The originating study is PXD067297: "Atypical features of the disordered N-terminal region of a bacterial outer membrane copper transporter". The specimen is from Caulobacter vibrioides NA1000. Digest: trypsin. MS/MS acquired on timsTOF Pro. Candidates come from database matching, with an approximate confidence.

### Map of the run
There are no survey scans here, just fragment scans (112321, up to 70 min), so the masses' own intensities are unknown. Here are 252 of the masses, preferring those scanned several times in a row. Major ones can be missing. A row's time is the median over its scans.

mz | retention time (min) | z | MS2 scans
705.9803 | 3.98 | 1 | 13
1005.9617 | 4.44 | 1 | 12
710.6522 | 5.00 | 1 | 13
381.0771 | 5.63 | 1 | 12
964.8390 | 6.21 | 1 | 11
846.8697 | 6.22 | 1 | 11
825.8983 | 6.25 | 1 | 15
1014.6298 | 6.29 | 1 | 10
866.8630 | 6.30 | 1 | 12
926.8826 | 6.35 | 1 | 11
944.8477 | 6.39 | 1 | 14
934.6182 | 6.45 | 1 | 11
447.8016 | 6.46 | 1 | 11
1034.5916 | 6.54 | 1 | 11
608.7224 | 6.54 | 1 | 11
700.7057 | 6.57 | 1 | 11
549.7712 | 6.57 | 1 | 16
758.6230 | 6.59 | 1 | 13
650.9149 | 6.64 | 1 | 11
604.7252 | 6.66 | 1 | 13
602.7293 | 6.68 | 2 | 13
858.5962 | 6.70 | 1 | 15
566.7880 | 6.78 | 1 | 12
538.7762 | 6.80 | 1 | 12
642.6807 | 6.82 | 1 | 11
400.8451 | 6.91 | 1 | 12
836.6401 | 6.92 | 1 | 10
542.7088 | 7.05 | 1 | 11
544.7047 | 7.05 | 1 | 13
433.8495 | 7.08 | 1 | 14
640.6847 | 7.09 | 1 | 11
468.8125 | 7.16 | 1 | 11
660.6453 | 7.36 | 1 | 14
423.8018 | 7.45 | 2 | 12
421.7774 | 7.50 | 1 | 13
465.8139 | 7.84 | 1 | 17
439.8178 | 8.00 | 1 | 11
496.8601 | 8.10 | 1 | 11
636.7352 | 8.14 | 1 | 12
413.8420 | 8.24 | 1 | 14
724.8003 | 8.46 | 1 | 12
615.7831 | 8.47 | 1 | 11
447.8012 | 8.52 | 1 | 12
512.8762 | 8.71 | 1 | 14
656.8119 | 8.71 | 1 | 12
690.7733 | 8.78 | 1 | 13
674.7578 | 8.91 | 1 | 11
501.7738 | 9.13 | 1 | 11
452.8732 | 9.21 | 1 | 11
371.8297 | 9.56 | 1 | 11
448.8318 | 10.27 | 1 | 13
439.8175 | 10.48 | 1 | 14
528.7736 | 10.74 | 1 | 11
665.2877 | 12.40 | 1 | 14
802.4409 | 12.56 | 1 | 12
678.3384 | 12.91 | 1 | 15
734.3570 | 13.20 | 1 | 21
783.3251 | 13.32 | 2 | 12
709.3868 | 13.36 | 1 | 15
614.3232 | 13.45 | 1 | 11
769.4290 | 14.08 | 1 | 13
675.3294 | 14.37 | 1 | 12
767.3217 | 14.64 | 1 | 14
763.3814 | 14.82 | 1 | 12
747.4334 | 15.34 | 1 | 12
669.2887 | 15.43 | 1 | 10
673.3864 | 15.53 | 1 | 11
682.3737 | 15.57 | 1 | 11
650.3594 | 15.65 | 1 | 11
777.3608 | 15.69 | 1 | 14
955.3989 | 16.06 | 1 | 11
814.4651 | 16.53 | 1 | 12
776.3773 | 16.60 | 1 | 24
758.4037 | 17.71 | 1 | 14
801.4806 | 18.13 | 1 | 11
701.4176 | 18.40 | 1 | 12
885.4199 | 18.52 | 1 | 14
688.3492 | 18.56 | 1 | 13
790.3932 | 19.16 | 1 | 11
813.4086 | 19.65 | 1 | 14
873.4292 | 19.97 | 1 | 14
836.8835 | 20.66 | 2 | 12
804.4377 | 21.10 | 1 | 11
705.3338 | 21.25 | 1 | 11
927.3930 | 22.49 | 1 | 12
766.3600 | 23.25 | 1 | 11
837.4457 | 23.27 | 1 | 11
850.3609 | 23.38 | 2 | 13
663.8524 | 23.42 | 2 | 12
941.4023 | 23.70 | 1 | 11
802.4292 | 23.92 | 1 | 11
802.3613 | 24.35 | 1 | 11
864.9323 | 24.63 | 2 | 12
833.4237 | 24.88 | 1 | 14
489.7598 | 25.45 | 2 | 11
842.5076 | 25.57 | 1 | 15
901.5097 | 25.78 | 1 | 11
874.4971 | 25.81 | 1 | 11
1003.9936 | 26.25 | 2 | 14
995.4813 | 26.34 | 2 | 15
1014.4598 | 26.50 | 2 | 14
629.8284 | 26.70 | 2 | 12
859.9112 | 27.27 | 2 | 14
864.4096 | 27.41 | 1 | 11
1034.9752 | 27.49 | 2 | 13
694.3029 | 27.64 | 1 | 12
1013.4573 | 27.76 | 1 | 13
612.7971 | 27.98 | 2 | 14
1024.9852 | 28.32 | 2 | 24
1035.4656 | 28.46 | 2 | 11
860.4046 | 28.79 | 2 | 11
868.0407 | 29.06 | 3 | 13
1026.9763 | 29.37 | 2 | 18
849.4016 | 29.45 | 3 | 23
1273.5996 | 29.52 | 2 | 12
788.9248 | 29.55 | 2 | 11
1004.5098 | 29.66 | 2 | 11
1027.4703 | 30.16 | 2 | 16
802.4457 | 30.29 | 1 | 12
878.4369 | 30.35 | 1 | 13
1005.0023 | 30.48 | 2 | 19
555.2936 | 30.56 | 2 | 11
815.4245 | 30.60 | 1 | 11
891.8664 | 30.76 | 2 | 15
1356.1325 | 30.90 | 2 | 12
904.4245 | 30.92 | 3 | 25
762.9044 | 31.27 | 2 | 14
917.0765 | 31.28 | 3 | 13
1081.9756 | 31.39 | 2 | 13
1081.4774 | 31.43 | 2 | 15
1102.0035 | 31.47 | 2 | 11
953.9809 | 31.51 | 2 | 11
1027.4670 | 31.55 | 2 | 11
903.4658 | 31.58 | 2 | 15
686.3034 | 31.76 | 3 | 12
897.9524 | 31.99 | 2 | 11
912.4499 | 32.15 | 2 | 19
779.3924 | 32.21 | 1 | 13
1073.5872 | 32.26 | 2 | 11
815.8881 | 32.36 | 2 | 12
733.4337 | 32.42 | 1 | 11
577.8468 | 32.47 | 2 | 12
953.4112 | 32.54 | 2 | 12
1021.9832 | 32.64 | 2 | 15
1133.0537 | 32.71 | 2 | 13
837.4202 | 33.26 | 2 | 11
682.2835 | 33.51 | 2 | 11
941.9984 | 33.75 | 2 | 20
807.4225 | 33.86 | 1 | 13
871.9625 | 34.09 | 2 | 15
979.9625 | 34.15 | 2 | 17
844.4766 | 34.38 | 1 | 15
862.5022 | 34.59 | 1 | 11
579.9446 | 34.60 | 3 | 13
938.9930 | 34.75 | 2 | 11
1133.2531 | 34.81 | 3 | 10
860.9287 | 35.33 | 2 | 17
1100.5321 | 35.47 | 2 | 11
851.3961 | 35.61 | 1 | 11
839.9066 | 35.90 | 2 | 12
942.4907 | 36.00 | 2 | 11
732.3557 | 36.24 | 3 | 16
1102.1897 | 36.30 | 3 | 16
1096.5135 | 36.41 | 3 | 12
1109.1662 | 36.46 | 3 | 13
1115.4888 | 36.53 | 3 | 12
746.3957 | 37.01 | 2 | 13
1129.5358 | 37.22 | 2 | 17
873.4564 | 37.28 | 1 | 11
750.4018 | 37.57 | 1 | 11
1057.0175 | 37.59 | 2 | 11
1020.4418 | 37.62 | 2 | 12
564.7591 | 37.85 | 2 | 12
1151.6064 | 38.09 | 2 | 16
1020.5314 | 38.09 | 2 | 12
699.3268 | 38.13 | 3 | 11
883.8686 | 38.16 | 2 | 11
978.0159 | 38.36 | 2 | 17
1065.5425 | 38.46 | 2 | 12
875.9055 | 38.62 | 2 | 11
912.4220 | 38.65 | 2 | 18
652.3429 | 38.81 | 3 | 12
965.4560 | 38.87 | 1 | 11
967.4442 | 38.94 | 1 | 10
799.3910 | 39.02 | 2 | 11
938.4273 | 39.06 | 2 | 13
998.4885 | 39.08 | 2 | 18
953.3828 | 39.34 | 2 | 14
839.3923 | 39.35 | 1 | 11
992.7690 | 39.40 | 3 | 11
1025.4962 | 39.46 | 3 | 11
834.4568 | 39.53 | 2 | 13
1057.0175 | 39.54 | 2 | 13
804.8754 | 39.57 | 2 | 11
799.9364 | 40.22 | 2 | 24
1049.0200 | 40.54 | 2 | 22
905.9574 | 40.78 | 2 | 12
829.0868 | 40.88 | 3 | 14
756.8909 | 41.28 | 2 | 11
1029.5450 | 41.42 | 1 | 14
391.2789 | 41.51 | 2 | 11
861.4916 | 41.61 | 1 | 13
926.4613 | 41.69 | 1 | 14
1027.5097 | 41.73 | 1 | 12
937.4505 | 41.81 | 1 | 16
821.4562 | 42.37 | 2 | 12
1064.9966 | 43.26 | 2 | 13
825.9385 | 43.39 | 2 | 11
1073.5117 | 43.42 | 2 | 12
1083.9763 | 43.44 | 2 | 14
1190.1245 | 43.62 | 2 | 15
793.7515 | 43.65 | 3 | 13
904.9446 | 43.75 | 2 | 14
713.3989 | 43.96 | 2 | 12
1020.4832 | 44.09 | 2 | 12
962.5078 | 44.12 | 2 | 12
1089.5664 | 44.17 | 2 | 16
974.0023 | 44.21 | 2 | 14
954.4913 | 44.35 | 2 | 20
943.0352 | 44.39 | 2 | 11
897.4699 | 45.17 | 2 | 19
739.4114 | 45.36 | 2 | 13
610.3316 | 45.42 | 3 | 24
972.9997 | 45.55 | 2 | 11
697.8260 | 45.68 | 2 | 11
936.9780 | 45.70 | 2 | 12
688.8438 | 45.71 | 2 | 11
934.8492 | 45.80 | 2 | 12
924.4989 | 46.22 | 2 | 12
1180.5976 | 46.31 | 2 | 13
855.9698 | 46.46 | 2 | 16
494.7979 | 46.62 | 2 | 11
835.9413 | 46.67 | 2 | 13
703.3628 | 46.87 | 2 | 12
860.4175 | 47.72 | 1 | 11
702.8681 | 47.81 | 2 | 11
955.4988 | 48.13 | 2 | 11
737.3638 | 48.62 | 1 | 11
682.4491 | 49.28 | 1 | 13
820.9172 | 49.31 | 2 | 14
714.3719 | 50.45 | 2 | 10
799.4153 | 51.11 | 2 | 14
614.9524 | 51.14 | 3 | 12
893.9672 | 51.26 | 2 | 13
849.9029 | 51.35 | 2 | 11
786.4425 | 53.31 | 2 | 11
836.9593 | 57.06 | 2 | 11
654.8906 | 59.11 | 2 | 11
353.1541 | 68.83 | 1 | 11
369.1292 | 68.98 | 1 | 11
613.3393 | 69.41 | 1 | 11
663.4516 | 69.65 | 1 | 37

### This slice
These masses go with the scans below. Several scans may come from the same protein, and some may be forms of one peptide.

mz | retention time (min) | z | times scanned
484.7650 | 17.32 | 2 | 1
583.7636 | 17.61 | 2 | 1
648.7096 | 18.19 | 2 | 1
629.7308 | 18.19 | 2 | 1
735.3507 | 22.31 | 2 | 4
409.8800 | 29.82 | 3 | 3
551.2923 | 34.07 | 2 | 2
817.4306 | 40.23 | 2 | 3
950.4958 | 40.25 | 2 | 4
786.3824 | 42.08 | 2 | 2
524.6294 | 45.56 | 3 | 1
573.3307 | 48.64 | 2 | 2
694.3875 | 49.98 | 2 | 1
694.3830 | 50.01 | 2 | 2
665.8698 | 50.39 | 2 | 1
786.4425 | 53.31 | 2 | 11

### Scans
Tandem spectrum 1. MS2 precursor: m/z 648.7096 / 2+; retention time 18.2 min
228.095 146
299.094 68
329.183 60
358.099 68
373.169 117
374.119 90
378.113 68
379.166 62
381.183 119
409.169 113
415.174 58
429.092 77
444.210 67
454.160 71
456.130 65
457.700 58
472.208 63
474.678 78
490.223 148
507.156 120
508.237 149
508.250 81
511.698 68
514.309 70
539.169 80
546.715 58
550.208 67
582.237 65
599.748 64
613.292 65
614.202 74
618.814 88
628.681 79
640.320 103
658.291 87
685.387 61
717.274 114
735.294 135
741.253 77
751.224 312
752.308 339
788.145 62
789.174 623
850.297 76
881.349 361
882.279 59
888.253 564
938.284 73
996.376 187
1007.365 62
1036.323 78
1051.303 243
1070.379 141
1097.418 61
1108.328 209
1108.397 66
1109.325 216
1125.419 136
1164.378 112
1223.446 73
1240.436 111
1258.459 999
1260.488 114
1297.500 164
Peaks accounted for: 789.174 (y6) | 888.253 (y7 +V) | 1051.303 (y8 +Y) | 1108.328 (y9 +G) | 409.169 (b4) | 508.237 (b5 +V) | 752.308 (b7 +DE) | 881.349 (b8 +E) | 996.376 (b9 +D) | 1125.419 (b10 +E) | 228.095 (b3-18) | 490.223 (b5-18) | 1097.418 (a10) | 374.119 (internal DEE) | 1109.325 (y9 13C)
Match: STGYVDEEDED with a potassium ion in place of a proton (+37.956 Da); the site is not settled
Probability: 90%
Source protein: Conserved hypothetical cytosolic protein (CCNA_03401, A0A0H3CET9)

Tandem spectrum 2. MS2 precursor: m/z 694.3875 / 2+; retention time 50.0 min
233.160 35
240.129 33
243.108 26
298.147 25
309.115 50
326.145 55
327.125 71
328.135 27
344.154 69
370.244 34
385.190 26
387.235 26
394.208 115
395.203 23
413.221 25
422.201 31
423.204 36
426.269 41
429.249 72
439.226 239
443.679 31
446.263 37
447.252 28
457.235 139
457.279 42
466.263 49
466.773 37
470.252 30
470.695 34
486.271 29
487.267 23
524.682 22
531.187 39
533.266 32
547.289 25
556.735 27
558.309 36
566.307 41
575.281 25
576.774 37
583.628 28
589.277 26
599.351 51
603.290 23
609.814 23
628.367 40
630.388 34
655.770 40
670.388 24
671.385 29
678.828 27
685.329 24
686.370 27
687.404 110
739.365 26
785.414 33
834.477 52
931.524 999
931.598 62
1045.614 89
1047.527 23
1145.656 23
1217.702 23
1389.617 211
Peaks accounted for: 446.263 (y4) | 630.388 (y6 +LA) | 687.404 (y7 +G) | 834.477 (y8 +F) | 931.524 (y9 +P) | 466.263 (y9(2+)) | 1145.656 (y11 +TL) | 243.108 (b3 +GNA) | 344.154 (b4 +T) | 457.235 (b5 +L) | 670.388 (y7-17) | 326.145 (b4-18) | 327.125 (b4-17) | 439.226 (b5-18) | 429.249 (a5) | 486.271 (internal PFGLA) | 599.351 (internal PFGLAL)
Match: GNATLPFGLALADK
Probability: 90%
Source protein: Alanine dehydrogenase (CCNA_03689, A0A0H3CC84)

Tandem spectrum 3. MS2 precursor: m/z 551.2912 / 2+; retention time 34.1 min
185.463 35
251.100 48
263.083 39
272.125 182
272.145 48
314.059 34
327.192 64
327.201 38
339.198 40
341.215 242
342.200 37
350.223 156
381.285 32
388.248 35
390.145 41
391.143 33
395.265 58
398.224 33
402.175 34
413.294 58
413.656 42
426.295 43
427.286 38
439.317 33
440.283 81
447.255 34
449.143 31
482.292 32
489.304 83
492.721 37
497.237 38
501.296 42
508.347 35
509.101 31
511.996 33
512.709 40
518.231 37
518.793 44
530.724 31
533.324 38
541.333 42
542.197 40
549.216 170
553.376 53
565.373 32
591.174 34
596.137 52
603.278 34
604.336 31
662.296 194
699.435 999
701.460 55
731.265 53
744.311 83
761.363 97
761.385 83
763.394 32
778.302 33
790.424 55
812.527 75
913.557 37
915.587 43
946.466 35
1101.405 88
Peaks accounted for: 263.083 (y2 +DE) | 391.143 (y3 +Q) | 549.216 (y5 +TG) | 662.296 (y6 +I) | 761.363 (y7 +V) | 341.215 (b4) | 440.283 (b5 +V) | 553.376 (b6 +I)
Match: GAVLVITGQDE
Probability: 99%
Source protein: Lipoprotein (CCNA_03168, A0A0H3CE45)

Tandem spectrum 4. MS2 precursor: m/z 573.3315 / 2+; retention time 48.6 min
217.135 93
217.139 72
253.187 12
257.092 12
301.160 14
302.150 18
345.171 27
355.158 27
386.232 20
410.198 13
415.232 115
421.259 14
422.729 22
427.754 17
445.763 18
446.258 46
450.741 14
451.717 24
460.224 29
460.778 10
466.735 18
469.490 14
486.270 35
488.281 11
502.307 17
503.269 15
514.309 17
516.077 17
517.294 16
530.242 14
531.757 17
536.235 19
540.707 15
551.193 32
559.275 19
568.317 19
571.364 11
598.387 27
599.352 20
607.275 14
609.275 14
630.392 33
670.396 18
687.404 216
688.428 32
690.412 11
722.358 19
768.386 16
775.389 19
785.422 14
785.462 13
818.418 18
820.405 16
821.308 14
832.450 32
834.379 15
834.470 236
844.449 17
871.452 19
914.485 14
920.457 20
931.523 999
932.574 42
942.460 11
Relative to scan 2, this peptide measures about 242.11 Da lighter. Shared peaks include that scan's y4, y6, y7, y8 and y9.
Peaks accounted for: 446.258 (y4) | 517.294 (y5 +A) | 630.392 (y6 +L) | 687.404 (y7 +G) | 834.470 (y8 +F) | 931.523 (y9 +P) | 914.485 (y9-17) | 302.150 (internal PFG) | 415.232 (internal LPFG) | 486.270 (internal PFGLA) | 599.352 (internal PFGLAL)
Match: TLPFGLALADK
Probability: 99%
Source protein: Alanine dehydrogenase (CCNA_03689, A0A0H3CC84)

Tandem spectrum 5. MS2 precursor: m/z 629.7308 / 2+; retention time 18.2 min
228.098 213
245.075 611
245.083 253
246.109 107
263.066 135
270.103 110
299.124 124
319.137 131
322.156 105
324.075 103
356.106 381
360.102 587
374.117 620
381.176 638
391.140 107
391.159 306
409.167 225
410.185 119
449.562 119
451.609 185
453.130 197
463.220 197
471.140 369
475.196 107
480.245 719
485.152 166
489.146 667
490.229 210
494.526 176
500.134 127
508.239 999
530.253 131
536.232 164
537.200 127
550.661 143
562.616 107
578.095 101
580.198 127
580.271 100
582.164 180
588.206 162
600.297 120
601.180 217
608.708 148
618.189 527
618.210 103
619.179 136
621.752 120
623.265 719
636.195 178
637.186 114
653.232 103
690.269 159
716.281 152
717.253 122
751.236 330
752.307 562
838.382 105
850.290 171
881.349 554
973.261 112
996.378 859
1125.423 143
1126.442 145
Against scan 1, the neutral mass is about 37.96 Da lighter. Shared peaks include scan 1's b4, b5, b7, b8, b9 and b10. Moved by the same mass: that scan's y7 to 850.290.
Peaks accounted for: 636.195 (y5) | 850.290 (y7 +VD) | 246.109 (b3 +STG) | 409.167 (b4 +Y) | 508.239 (b5 +V) | 623.265 (b6 +D) | 752.307 (b7 +E) | 881.349 (b8 +E) | 996.378 (b9 +D) | 1125.423 (b10 +E) | 245.075 (y2-18) | 360.102 (y3-18) | 489.146 (y4-18) | 618.189 (y5-18) | 228.098 (b3-18) | 391.159 (b4-18) | 490.229 (b5-18) | 381.176 (a4) | 480.245 (a5) | 356.106 (internal DEE-18) | 374.117 (internal DEE)
Match: STGYVDEEDED
Probability: 99%
Source protein: Conserved hypothetical cytosolic protein (CCNA_03401, A0A0H3CET9)

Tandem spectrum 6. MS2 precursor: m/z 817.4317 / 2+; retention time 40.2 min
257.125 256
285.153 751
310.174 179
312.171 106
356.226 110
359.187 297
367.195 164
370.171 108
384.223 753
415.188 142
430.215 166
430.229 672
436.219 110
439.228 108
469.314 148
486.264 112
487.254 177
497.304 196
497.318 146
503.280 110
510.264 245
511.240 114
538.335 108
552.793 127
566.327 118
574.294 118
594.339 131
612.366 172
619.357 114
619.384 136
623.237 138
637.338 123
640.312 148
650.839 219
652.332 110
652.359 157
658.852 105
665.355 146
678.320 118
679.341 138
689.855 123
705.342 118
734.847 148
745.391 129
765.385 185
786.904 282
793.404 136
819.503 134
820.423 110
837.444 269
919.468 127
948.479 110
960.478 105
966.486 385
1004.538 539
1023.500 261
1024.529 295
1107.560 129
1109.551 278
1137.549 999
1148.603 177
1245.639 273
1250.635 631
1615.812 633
Peaks accounted for: 837.444 (y8) | 966.486 (y9 +E) | 1023.500 (y10 +G) | 1137.549 (y11 +N) | 1250.635 (y12 +L) | 285.153 (b3 +GLN) | 384.223 (b4 +V) | 497.304 (b5 +L) | 1148.603 (b11) | 1245.639 (b12 +P) | 658.852 (b13(2+) +A) | 948.479 (y9-18) | 367.195 (b4-17) | 356.226 (a4) | 469.314 (a5)
Match: GLNVLNGELTHPAVAE
Probability: 99%
Source protein: Alanine dehydrogenase (CCNA_03689, A0A0H3CC84)

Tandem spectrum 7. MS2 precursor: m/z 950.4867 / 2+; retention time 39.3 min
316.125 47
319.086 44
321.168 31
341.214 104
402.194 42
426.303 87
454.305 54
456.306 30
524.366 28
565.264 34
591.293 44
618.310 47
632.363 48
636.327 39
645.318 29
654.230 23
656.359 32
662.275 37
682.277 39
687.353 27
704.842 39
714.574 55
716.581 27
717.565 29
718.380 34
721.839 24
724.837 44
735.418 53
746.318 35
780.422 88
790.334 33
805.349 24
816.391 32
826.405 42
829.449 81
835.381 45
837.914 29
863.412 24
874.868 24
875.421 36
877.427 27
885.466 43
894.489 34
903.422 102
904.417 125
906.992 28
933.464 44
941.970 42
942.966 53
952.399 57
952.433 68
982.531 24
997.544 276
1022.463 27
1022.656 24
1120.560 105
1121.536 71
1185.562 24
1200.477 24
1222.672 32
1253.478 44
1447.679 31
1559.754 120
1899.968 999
Peaks accounted for: 591.293 (y5) | 1120.560 (y10) | 1559.754 (y14) | 341.214 (b3 +LLN) | 454.305 (b4 +L) | 780.422 (b7 +PDN) | 426.303 (a4) | 941.970 (parent-17(2+)) | 1899.968 (parent)
Match: LLNLPDNPPTAYDETVK
Probability: 90%
Source protein: Lipoprotein (CCNA_03168, A0A0H3CE45)

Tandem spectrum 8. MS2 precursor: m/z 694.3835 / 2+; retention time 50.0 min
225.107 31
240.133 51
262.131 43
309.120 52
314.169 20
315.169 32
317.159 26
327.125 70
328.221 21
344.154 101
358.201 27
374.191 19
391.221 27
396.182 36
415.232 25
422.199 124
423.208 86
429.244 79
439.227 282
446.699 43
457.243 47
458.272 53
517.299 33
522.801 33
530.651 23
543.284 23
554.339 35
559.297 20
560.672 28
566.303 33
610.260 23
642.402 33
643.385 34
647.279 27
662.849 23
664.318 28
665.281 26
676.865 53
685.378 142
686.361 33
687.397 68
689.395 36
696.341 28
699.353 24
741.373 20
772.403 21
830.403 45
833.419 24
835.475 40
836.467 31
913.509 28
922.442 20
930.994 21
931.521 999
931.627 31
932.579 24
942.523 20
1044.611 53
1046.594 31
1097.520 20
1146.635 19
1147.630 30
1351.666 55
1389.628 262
Same precursor as scan 2 and at about the same time. Recurring here: scan 2's b4, b5, y7 and y9.
Peaks accounted for: 517.299 (y5) | 687.397 (y7 +GL) | 931.521 (y9 +PF) | 1044.611 (y10 +L) | 522.801 (y10(2+)) | 344.154 (b4) | 457.243 (b5 +L) | 315.169 (y3-18) | 913.509 (y9-18) | 327.125 (b4-17) | 439.227 (b5-18) | 429.244 (a5) | 685.378 (parent-18(2+)) | 415.232 (internal LPFG)
Match: GNATLPFGLALADK
Probability: 65%
Source protein: Alanine dehydrogenase (CCNA_03689, A0A0H3CC84), if the peptide is right

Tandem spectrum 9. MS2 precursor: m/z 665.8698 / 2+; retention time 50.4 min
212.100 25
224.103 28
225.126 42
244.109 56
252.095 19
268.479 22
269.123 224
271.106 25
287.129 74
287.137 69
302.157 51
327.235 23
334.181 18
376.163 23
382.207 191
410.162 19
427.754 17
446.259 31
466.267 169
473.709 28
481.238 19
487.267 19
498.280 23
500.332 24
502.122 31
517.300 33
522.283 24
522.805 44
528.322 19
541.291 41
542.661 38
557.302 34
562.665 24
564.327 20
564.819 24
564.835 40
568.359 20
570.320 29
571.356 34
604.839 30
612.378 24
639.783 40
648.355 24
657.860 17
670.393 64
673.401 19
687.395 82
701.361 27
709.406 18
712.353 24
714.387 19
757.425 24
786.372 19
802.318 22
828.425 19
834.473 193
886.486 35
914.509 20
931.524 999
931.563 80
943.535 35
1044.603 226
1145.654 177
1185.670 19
Compared with scan 2, this peptide measures about 57.04 Da lighter. Recurring here: scan 2's y4, y7, y8, y9, y9(2+) and y11.
Peaks accounted for: 446.259 (y4) | 517.300 (y5 +A) | 687.395 (y7 +GL) | 834.473 (y8 +F) | 931.524 (y9 +P) | 466.267 (y9(2+)) | 1044.603 (y10 +L) | 522.805 (y10(2+)) | 1145.654 (y11 +T) | 287.137 (b3 +NAT) | 701.361 (b7) | 612.378 (y6-18) | 914.509 (y9-17) | 564.327 (y11-18(2+)) | 564.819 (y11-17(2+)) | 269.123 (b3-18) | 382.207 (b4-18)
Match: NATLPFGLALADK
Probability: 99%
Source protein: Alanine dehydrogenase (CCNA_03689, A0A0H3CC84)

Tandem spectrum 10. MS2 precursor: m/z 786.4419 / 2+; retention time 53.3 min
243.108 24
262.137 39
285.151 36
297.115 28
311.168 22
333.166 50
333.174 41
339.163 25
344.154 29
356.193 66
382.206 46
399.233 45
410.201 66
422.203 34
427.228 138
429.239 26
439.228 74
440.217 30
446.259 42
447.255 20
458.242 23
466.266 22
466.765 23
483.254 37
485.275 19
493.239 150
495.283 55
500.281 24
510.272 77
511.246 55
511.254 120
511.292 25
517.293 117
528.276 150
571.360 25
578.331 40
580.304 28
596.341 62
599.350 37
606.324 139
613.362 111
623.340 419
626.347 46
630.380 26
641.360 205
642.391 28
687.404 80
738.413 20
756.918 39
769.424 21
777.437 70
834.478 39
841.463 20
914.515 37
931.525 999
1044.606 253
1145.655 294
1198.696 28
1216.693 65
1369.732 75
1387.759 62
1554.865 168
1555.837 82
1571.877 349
Compared with scan 2, the neutral mass is about 184.11 Da heavier. Recurring here: that scan's y4, y6, y7, y8, y9, y9(2+) and y11. Shifted by that mass: scan 2's b3 to 427.228 (b5 here), b4 to 528.276 (b6 here).
Peaks accounted for: 262.137 (y2 +DK) | 333.174 (y3 +A) | 446.259 (y4 +L) | 517.293 (y5 +A) | 630.380 (y6 +L) | 687.404 (y7 +G) | 834.478 (y8 +F) | 931.525 (y9 +P) | 466.266 (y9(2+)) | 1044.606 (y10 +L) | 1145.655 (y11 +T) | 1216.693 (y12 +A) | 1387.759 (y14 +GN) | 356.193 (b4) | 427.228 (b5 +A) | 528.276 (b6 +T) | 641.360 (b7 +L) | 738.413 (b8 +P) | 429.239 (y4-17) | 613.362 (y6-17) | 1369.732 (y14-18) | 339.163 (b4-17) | 410.201 (b5-17) | 510.272 (b6-18) | 511.254 (b6-17) | 399.233 (a5) | 500.281 (a6) | 777.437 (parent-18(2+)) | 1571.877 (parent) | 243.108 (internal GNA) | 344.154 (internal GNAT) | 599.350 (internal PFGLAL) | 466.765 (y9(2+) 13C)
Match: ALGNATLPFGLALADK
Probability: 99%
Source protein: Alanine dehydrogenase (CCNA_03689, A0A0H3CC84)

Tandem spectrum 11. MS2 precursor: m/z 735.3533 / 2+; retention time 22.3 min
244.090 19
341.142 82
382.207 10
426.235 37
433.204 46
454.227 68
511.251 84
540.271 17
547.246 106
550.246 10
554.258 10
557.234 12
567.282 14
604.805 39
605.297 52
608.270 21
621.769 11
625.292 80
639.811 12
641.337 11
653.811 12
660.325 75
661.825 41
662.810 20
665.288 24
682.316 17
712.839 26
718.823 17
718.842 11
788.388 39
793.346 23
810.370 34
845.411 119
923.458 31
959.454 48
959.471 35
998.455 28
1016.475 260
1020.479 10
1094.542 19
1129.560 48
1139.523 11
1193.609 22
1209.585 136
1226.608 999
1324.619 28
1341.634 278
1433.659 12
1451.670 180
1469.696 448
Peaks accounted for: 433.204 (y3 +REE) | 547.246 (y4 +N) | 660.325 (y5 +L) | 788.388 (y6 +Q) | 845.411 (y7 +G) | 959.454 (y8 +N) | 1016.475 (y9 +G) | 1129.560 (y10 +I) | 1226.608 (y11 +P) | 1341.634 (y12 +D) | 244.090 (b3 +GAD) | 341.142 (b4 +P) | 454.227 (b5 +I) | 511.251 (b6 +G) | 625.292 (b7 +N) | 682.316 (b8 +G) | 810.370 (b9 +Q) | 923.458 (b10 +L) | 1193.609 (b12 +NR) | 661.825 (b13(2+) +E) | 998.455 (y9-18) | 1209.585 (y11-17) | 604.805 (y11-18(2+)) | 605.297 (y11-17(2+)) | 1324.619 (y12-17) | 662.810 (y12-17(2+)) | 608.270 (b7-17) | 665.288 (b8-17) | 793.346 (b9-17) | 1020.479 (b11-17) | 426.235 (a5) | 1469.696 (parent) | 382.207 (internal PIGN)
Match: GADPIGNGQLNREE
Probability: 99%
Source protein: Conserved hypothetical cytosolic protein (CCNA_03401, A0A0H3CET9)

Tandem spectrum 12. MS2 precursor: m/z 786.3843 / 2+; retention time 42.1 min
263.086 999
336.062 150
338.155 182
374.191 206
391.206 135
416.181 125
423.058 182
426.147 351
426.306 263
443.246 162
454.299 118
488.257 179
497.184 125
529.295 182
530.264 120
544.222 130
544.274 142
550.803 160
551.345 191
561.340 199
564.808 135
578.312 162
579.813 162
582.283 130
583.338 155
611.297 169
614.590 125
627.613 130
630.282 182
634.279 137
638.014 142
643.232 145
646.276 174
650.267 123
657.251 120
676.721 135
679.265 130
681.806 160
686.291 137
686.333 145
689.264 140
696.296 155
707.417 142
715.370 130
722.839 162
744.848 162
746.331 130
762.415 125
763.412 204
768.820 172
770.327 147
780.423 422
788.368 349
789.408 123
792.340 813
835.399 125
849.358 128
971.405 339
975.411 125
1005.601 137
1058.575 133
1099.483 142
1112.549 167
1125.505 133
Against scan 7, this peptide measures about 328.20 Da lighter. Recurring here: that scan's b4 and b7. Shifted by that mass: scan 7's y5 to 263.086 (y2 here), y10 to 792.340 (y7 here).
Peaks accounted for: 263.086 (y2 +DE) | 426.147 (y3 +Y) | 497.184 (y4 +A) | 792.340 (y7 +PPT) | 454.299 (b4) | 551.345 (b5 +P) | 780.423 (b7 +DN) | 762.415 (b7-18) | 426.306 (a4)
Match: LLNLPDNPPTAYDE
Probability: 85%
Source protein: Lipoprotein (CCNA_03168, A0A0H3CE45)

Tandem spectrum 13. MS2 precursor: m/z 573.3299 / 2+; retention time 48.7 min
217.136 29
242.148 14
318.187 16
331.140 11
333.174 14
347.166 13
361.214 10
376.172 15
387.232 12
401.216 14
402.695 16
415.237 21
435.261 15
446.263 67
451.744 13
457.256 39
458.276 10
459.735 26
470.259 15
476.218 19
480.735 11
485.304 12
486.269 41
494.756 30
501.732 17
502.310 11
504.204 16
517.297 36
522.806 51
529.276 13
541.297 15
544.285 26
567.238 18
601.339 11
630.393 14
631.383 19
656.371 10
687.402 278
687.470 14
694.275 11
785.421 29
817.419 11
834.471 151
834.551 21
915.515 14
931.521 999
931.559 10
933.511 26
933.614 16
Same precursor as scan 4 and at about the same time. Recurring here: that scan's y4, y5, y7, y8 and y9.
Peaks accounted for: 333.174 (y3 +ADK) | 446.263 (y4 +L) | 517.297 (y5 +A) | 687.402 (y7 +GL) | 834.471 (y8 +F) | 931.521 (y9 +P) | 522.806 (y10(2+) +L) | 457.256 (y9-18(2+)) | 242.148 (internal GLA) | 486.269 (internal PFGLA)
Match: TLPFGLALADK
Probability: 99%
Source protein: Alanine dehydrogenase (CCNA_03689, A0A0H3CC84)

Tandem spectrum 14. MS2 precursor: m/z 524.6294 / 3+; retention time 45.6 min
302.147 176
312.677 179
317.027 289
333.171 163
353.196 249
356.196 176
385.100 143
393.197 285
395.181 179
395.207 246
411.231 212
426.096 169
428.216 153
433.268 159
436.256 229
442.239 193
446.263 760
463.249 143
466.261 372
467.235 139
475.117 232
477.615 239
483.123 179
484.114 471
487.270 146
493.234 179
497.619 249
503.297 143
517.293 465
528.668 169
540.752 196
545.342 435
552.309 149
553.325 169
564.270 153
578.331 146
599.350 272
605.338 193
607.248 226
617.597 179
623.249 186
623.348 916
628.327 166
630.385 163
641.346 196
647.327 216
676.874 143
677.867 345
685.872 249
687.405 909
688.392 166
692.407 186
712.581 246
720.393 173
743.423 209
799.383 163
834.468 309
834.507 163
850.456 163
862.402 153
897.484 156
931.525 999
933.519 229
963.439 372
Same neutral mass as scan 10, at another charge, but 8 min earlier. The peaks in common include scan 10's y3, y4, y5, y6, y7, y8, y9 and y9(2+).
Peaks accounted for: 333.171 (y3 +ADK) | 446.263 (y4 +L) | 517.293 (y5 +A) | 630.385 (y6 +L) | 687.405 (y7 +G) | 834.468 (y8 +F) | 931.525 (y9 +P) | 466.261 (y9(2+)) | 356.196 (b4) | 685.872 (y14-17(2+)) | 623.348 (b7-18) | 720.393 (b8-18)
Match: ALGNATLPFGLALADK
Probability: 99%
Source protein: Alanine dehydrogenase (CCNA_03689, A0A0H3CC84)

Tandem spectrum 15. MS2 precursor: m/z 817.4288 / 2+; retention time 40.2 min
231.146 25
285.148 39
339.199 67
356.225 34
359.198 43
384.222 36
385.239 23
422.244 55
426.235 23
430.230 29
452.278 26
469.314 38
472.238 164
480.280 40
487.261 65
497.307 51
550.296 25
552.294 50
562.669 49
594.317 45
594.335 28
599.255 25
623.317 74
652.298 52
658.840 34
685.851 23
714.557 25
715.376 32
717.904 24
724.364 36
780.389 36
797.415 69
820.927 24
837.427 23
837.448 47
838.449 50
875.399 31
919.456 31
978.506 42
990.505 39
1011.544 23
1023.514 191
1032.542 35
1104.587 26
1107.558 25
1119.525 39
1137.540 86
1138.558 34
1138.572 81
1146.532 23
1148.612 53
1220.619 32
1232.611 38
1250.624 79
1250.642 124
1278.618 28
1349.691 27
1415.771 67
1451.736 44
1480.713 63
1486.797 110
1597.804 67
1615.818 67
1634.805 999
Same precursor as scan 6 and at about the same time. Shared peaks include scan 6's b4, b5, b11, b13(2+), y8, y10, y11 and y12.
Peaks accounted for: 623.317 (y6) | 724.364 (y7 +T) | 837.448 (y8 +L) | 1023.514 (y10 +GE) | 1137.540 (y11 +N) | 1250.642 (y12 +L) | 1349.691 (y13 +V) | 384.222 (b4) | 497.307 (b5 +L) | 797.415 (b8 +NGE) | 1011.544 (b10 +LT) | 1148.612 (b11 +H) | 658.840 (b13(2+) +PA) | 1415.771 (b14 +V) | 1486.797 (b15 +A) | 1119.525 (y11-18) | 1232.611 (y12-18) | 480.280 (b5-17) | 594.317 (b6-17) | 780.389 (b8-17) | 469.314 (a5) | 838.449 (y8 13C)
Match: GLNVLNGELTHPAVAE
Probability: 99%
Source protein: Alanine dehydrogenase (CCNA_03689, A0A0H3CC84)

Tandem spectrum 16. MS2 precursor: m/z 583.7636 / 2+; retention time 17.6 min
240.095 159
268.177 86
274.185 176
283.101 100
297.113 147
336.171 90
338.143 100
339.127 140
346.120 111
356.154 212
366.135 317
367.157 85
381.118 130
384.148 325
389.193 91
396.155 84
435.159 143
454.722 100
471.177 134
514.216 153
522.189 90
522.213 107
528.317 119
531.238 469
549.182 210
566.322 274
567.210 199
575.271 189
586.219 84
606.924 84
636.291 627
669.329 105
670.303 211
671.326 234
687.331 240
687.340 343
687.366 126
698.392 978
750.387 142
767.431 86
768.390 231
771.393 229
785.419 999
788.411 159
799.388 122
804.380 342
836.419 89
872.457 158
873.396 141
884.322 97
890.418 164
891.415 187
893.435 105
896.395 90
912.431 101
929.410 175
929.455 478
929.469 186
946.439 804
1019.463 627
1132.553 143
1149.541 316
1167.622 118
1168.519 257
Peaks accounted for: 531.238 (y5) | 687.340 (y6 +R) | 946.439 (y8 +C[Carbamidomethyl]V) | 381.118 (b3 +GYC[Carbamidomethyl]) | 636.291 (b5 +VR) | 804.380 (b7 +PA) | 891.415 (b8 +S) | 1019.463 (b9 +Q) | 346.120 (y3-17) | 514.216 (y5-17) | 669.329 (y6-18) | 929.410 (y8-17) | 873.396 (b8-18)
Match: GYC[Carbamidomethyl]VRPASQE
Probability: 99%
Source protein: Lipoprotein (CCNA_03168, A0A0H3CE45)

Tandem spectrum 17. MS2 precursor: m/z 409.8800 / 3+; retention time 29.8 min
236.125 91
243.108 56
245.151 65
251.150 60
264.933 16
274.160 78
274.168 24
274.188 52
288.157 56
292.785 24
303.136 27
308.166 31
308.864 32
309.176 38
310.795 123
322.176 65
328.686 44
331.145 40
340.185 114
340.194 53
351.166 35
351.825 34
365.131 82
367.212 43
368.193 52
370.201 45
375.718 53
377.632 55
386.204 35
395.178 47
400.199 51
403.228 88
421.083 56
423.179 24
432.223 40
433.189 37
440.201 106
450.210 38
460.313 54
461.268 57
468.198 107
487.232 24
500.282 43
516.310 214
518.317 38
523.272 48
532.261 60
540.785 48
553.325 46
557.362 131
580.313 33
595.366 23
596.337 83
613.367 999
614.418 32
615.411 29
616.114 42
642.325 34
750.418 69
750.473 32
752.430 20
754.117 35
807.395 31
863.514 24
Peaks accounted for: 274.188 (y2 +VR) | 403.228 (y3 +E) | 516.310 (y4 +L) | 613.367 (y5 +P) | 750.418 (y6 +H) | 375.718 (y6(2+)) | 863.514 (y7 +L) | 540.785 (y9(2+) +C[Carbamidomethyl]G) | 365.131 (b3 +FC[Carbamidomethyl]G) | 386.204 (y3-17) | 595.366 (y5-18) | 596.337 (y5-17) | 532.261 (y9-17(2+)) | 807.395 (b7-18) | 251.150 (internal LH) | 322.176 (internal PLE-18) | 331.145 (internal C[Carbamidomethyl]GL) | 340.185 (internal PLE)
Match: FC[Carbamidomethyl]GLHPLEVR
Probability: 99%
Source protein: Conserved hypothetical cytosolic protein (CCNA_03401, A0A0H3CET9)

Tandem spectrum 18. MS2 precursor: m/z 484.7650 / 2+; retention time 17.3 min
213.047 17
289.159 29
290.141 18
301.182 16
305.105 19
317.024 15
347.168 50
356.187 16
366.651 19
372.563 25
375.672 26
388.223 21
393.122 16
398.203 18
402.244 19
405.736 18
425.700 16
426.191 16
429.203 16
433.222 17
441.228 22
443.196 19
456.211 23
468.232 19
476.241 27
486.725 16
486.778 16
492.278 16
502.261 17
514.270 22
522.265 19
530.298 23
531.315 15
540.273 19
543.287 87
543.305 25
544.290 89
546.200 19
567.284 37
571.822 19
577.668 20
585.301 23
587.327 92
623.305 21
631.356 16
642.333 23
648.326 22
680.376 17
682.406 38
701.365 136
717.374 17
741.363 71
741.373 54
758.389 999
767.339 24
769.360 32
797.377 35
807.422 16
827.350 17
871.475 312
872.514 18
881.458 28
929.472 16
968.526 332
Peaks accounted for: 289.159 (y2 +NR) | 402.244 (y3 +L) | 530.298 (y4 +Q) | 587.327 (y5 +G) | 701.365 (y6 +N) | 758.389 (y7 +G) | 871.475 (y8 +I) | 567.284 (b6) | 680.376 (b7 +L) | 741.363 (y7-17) | 968.526 (parent)
Match: PIGNGQLNR
Probability: 99%
Source protein: Conserved hypothetical cytosolic protein (CCNA_03401, A0A0H3CET9)

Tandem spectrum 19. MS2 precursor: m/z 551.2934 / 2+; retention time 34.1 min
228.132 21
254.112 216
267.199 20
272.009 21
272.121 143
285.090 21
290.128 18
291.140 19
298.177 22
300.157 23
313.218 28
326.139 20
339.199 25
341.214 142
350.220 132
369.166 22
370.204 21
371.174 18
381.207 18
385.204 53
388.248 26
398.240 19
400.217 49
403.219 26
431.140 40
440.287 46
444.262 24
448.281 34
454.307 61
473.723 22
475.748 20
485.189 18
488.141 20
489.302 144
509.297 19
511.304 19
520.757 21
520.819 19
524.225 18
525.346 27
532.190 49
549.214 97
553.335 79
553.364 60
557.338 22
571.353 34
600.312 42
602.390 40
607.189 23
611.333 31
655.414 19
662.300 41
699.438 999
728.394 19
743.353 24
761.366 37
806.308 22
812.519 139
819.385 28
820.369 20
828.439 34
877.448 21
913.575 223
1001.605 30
The same precursor as scan 3 and at about the same time. Recurring here: scan 3's b4, b5, b6, y5, y6 and y7.
Peaks accounted for: 549.214 (y5) | 662.300 (y6 +I) | 761.366 (y7 +V) | 228.132 (b3 +GAV) | 341.214 (b4 +L) | 440.287 (b5 +V) | 553.364 (b6 +I) | 431.140 (y4-17) | 532.190 (y5-17) | 743.353 (y7-18)
Match: GAVLVITGQDE
Probability: 70%
Source protein: Lipoprotein (CCNA_03168, A0A0H3CE45), if the peptide is right

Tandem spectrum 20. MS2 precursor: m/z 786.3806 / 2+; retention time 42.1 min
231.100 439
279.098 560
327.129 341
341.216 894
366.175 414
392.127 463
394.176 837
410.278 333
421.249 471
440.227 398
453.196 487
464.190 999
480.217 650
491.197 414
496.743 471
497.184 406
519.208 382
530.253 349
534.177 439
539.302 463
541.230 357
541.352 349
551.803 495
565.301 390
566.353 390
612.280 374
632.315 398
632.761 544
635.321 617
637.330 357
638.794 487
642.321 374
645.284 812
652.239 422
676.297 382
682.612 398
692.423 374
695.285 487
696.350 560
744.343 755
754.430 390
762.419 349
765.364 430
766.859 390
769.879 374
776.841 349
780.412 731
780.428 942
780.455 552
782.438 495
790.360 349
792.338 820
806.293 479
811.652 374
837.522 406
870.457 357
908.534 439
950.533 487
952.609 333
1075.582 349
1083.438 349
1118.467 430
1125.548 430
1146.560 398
Same precursor as scan 12 and at about the same time. Shared peaks include that scan's b7, y4 and y7.
Peaks accounted for: 497.184 (y4) | 695.285 (y6 +PT) | 792.338 (y7 +P) | 1118.467 (y10 +PDN) | 341.216 (b3 +LLN) | 780.428 (b7) | 1075.582 (b10 +PPT) | 762.419 (b7-18)
Match: LLNLPDNPPTAYDE
Probability: 75%
Source protein: Lipoprotein (CCNA_03168, A0A0H3CE45), if the peptide is right

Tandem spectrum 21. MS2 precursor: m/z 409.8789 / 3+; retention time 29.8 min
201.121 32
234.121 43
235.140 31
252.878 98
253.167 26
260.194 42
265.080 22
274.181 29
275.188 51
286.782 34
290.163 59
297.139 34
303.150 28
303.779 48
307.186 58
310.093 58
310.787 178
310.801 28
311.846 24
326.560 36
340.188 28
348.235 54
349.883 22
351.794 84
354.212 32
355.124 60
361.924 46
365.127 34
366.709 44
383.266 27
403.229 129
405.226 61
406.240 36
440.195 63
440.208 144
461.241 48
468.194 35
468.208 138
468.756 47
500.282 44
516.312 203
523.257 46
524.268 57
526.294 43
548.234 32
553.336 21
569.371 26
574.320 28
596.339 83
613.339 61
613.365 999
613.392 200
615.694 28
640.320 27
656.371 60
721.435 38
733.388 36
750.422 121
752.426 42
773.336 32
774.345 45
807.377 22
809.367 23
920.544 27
The same precursor as scan 17 and at about the same time. Shared peaks include that scan's b3, y3, y4, y5 and y6.
Peaks accounted for: 403.229 (y3 +EVR) | 516.312 (y4 +L) | 613.365 (y5 +P) | 307.186 (y5(2+)) | 750.422 (y6 +H) | 365.127 (b3 +FC[Carbamidomethyl]G) | 596.339 (y5-17) | 733.388 (y6-17) | 366.709 (y6-18(2+)) | 340.188 (internal PLE) | 405.226 (internal GLHP)
Match: FC[Carbamidomethyl]GLHPLEVR
Probability: 99%
Source protein: Conserved hypothetical cytosolic protein (CCNA_03401, A0A0H3CET9)

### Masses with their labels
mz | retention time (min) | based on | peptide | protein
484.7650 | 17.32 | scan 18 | PIGNGQLNR | Conserved hypothetical cytosolic protein (A0A0H3CET9)
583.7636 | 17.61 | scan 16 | GYC[Carbamidomethyl]VRPASQE | Lipoprotein (A0A0H3CE45)
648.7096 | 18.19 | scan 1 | STGYVDEEDED + a potassium ion in place of a proton (+37.956 Da) (site open) | Conserved hypothetical cytosolic protein (A0A0H3CET9)
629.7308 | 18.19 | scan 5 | STGYVDEEDED | Conserved hypothetical cytosolic protein (A0A0H3CET9)
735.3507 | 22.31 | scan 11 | GADPIGNGQLNREE | Conserved hypothetical cytosolic protein (A0A0H3CET9)
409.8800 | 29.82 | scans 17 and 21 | FC[Carbamidomethyl]GLHPLEVR | Conserved hypothetical cytosolic protein (A0A0H3CET9)
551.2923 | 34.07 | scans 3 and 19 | GAVLVITGQDE | Lipoprotein (A0A0H3CE45)
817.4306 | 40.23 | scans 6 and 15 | GLNVLNGELTHPAVAE | Alanine dehydrogenase (A0A0H3CC84)
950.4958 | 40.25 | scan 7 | LLNLPDNPPTAYDETVK | Lipoprotein (A0A0H3CE45)
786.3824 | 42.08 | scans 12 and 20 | LLNLPDNPPTAYDE | Lipoprotein (A0A0H3CE45)
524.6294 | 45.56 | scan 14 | ALGNATLPFGLALADK | Alanine dehydrogenase (A0A0H3CC84)
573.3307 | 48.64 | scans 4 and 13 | TLPFGLALADK | Alanine dehydrogenase (A0A0H3CC84)
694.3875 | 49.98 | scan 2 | GNATLPFGLALADK | Alanine dehydrogenase (A0A0H3CC84)
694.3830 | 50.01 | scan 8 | GNATLPFGLALADK (uncertain) | Alanine dehydrogenase (A0A0H3CC84), if the peptide is right
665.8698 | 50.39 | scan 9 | NATLPFGLALADK | Alanine dehydrogenase (A0A0H3CC84)
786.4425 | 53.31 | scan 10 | ALGNATLPFGLALADK | Alanine dehydrogenase (A0A0H3CC84)

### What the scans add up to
- Scans 1, 5, 11, 17, 18 and 21: 4 peptides of Conserved hypothetical cytosolic protein (CCNA_03401, A0A0H3CET9). These scans cover residues 28-37, 50-63 and 227-237 of its 237 residues.
- Scans 2, 4, 6, 9, 10, 13, 14 and 15: 5 peptides of Alanine dehydrogenase (CCNA_03689, A0A0H3CC84). These scans cover residues 312-327 and 341-356 of its 370 residues. Scan 8 may belong here too.
- Scans 3, 7, 12 and 16: 4 peptides of Lipoprotein (CCNA_03168, A0A0H3CE45). These scans cover residues 158-168, 212-221 and 259-275 of its 283 residues. Scans 19 and 20 may belong here too.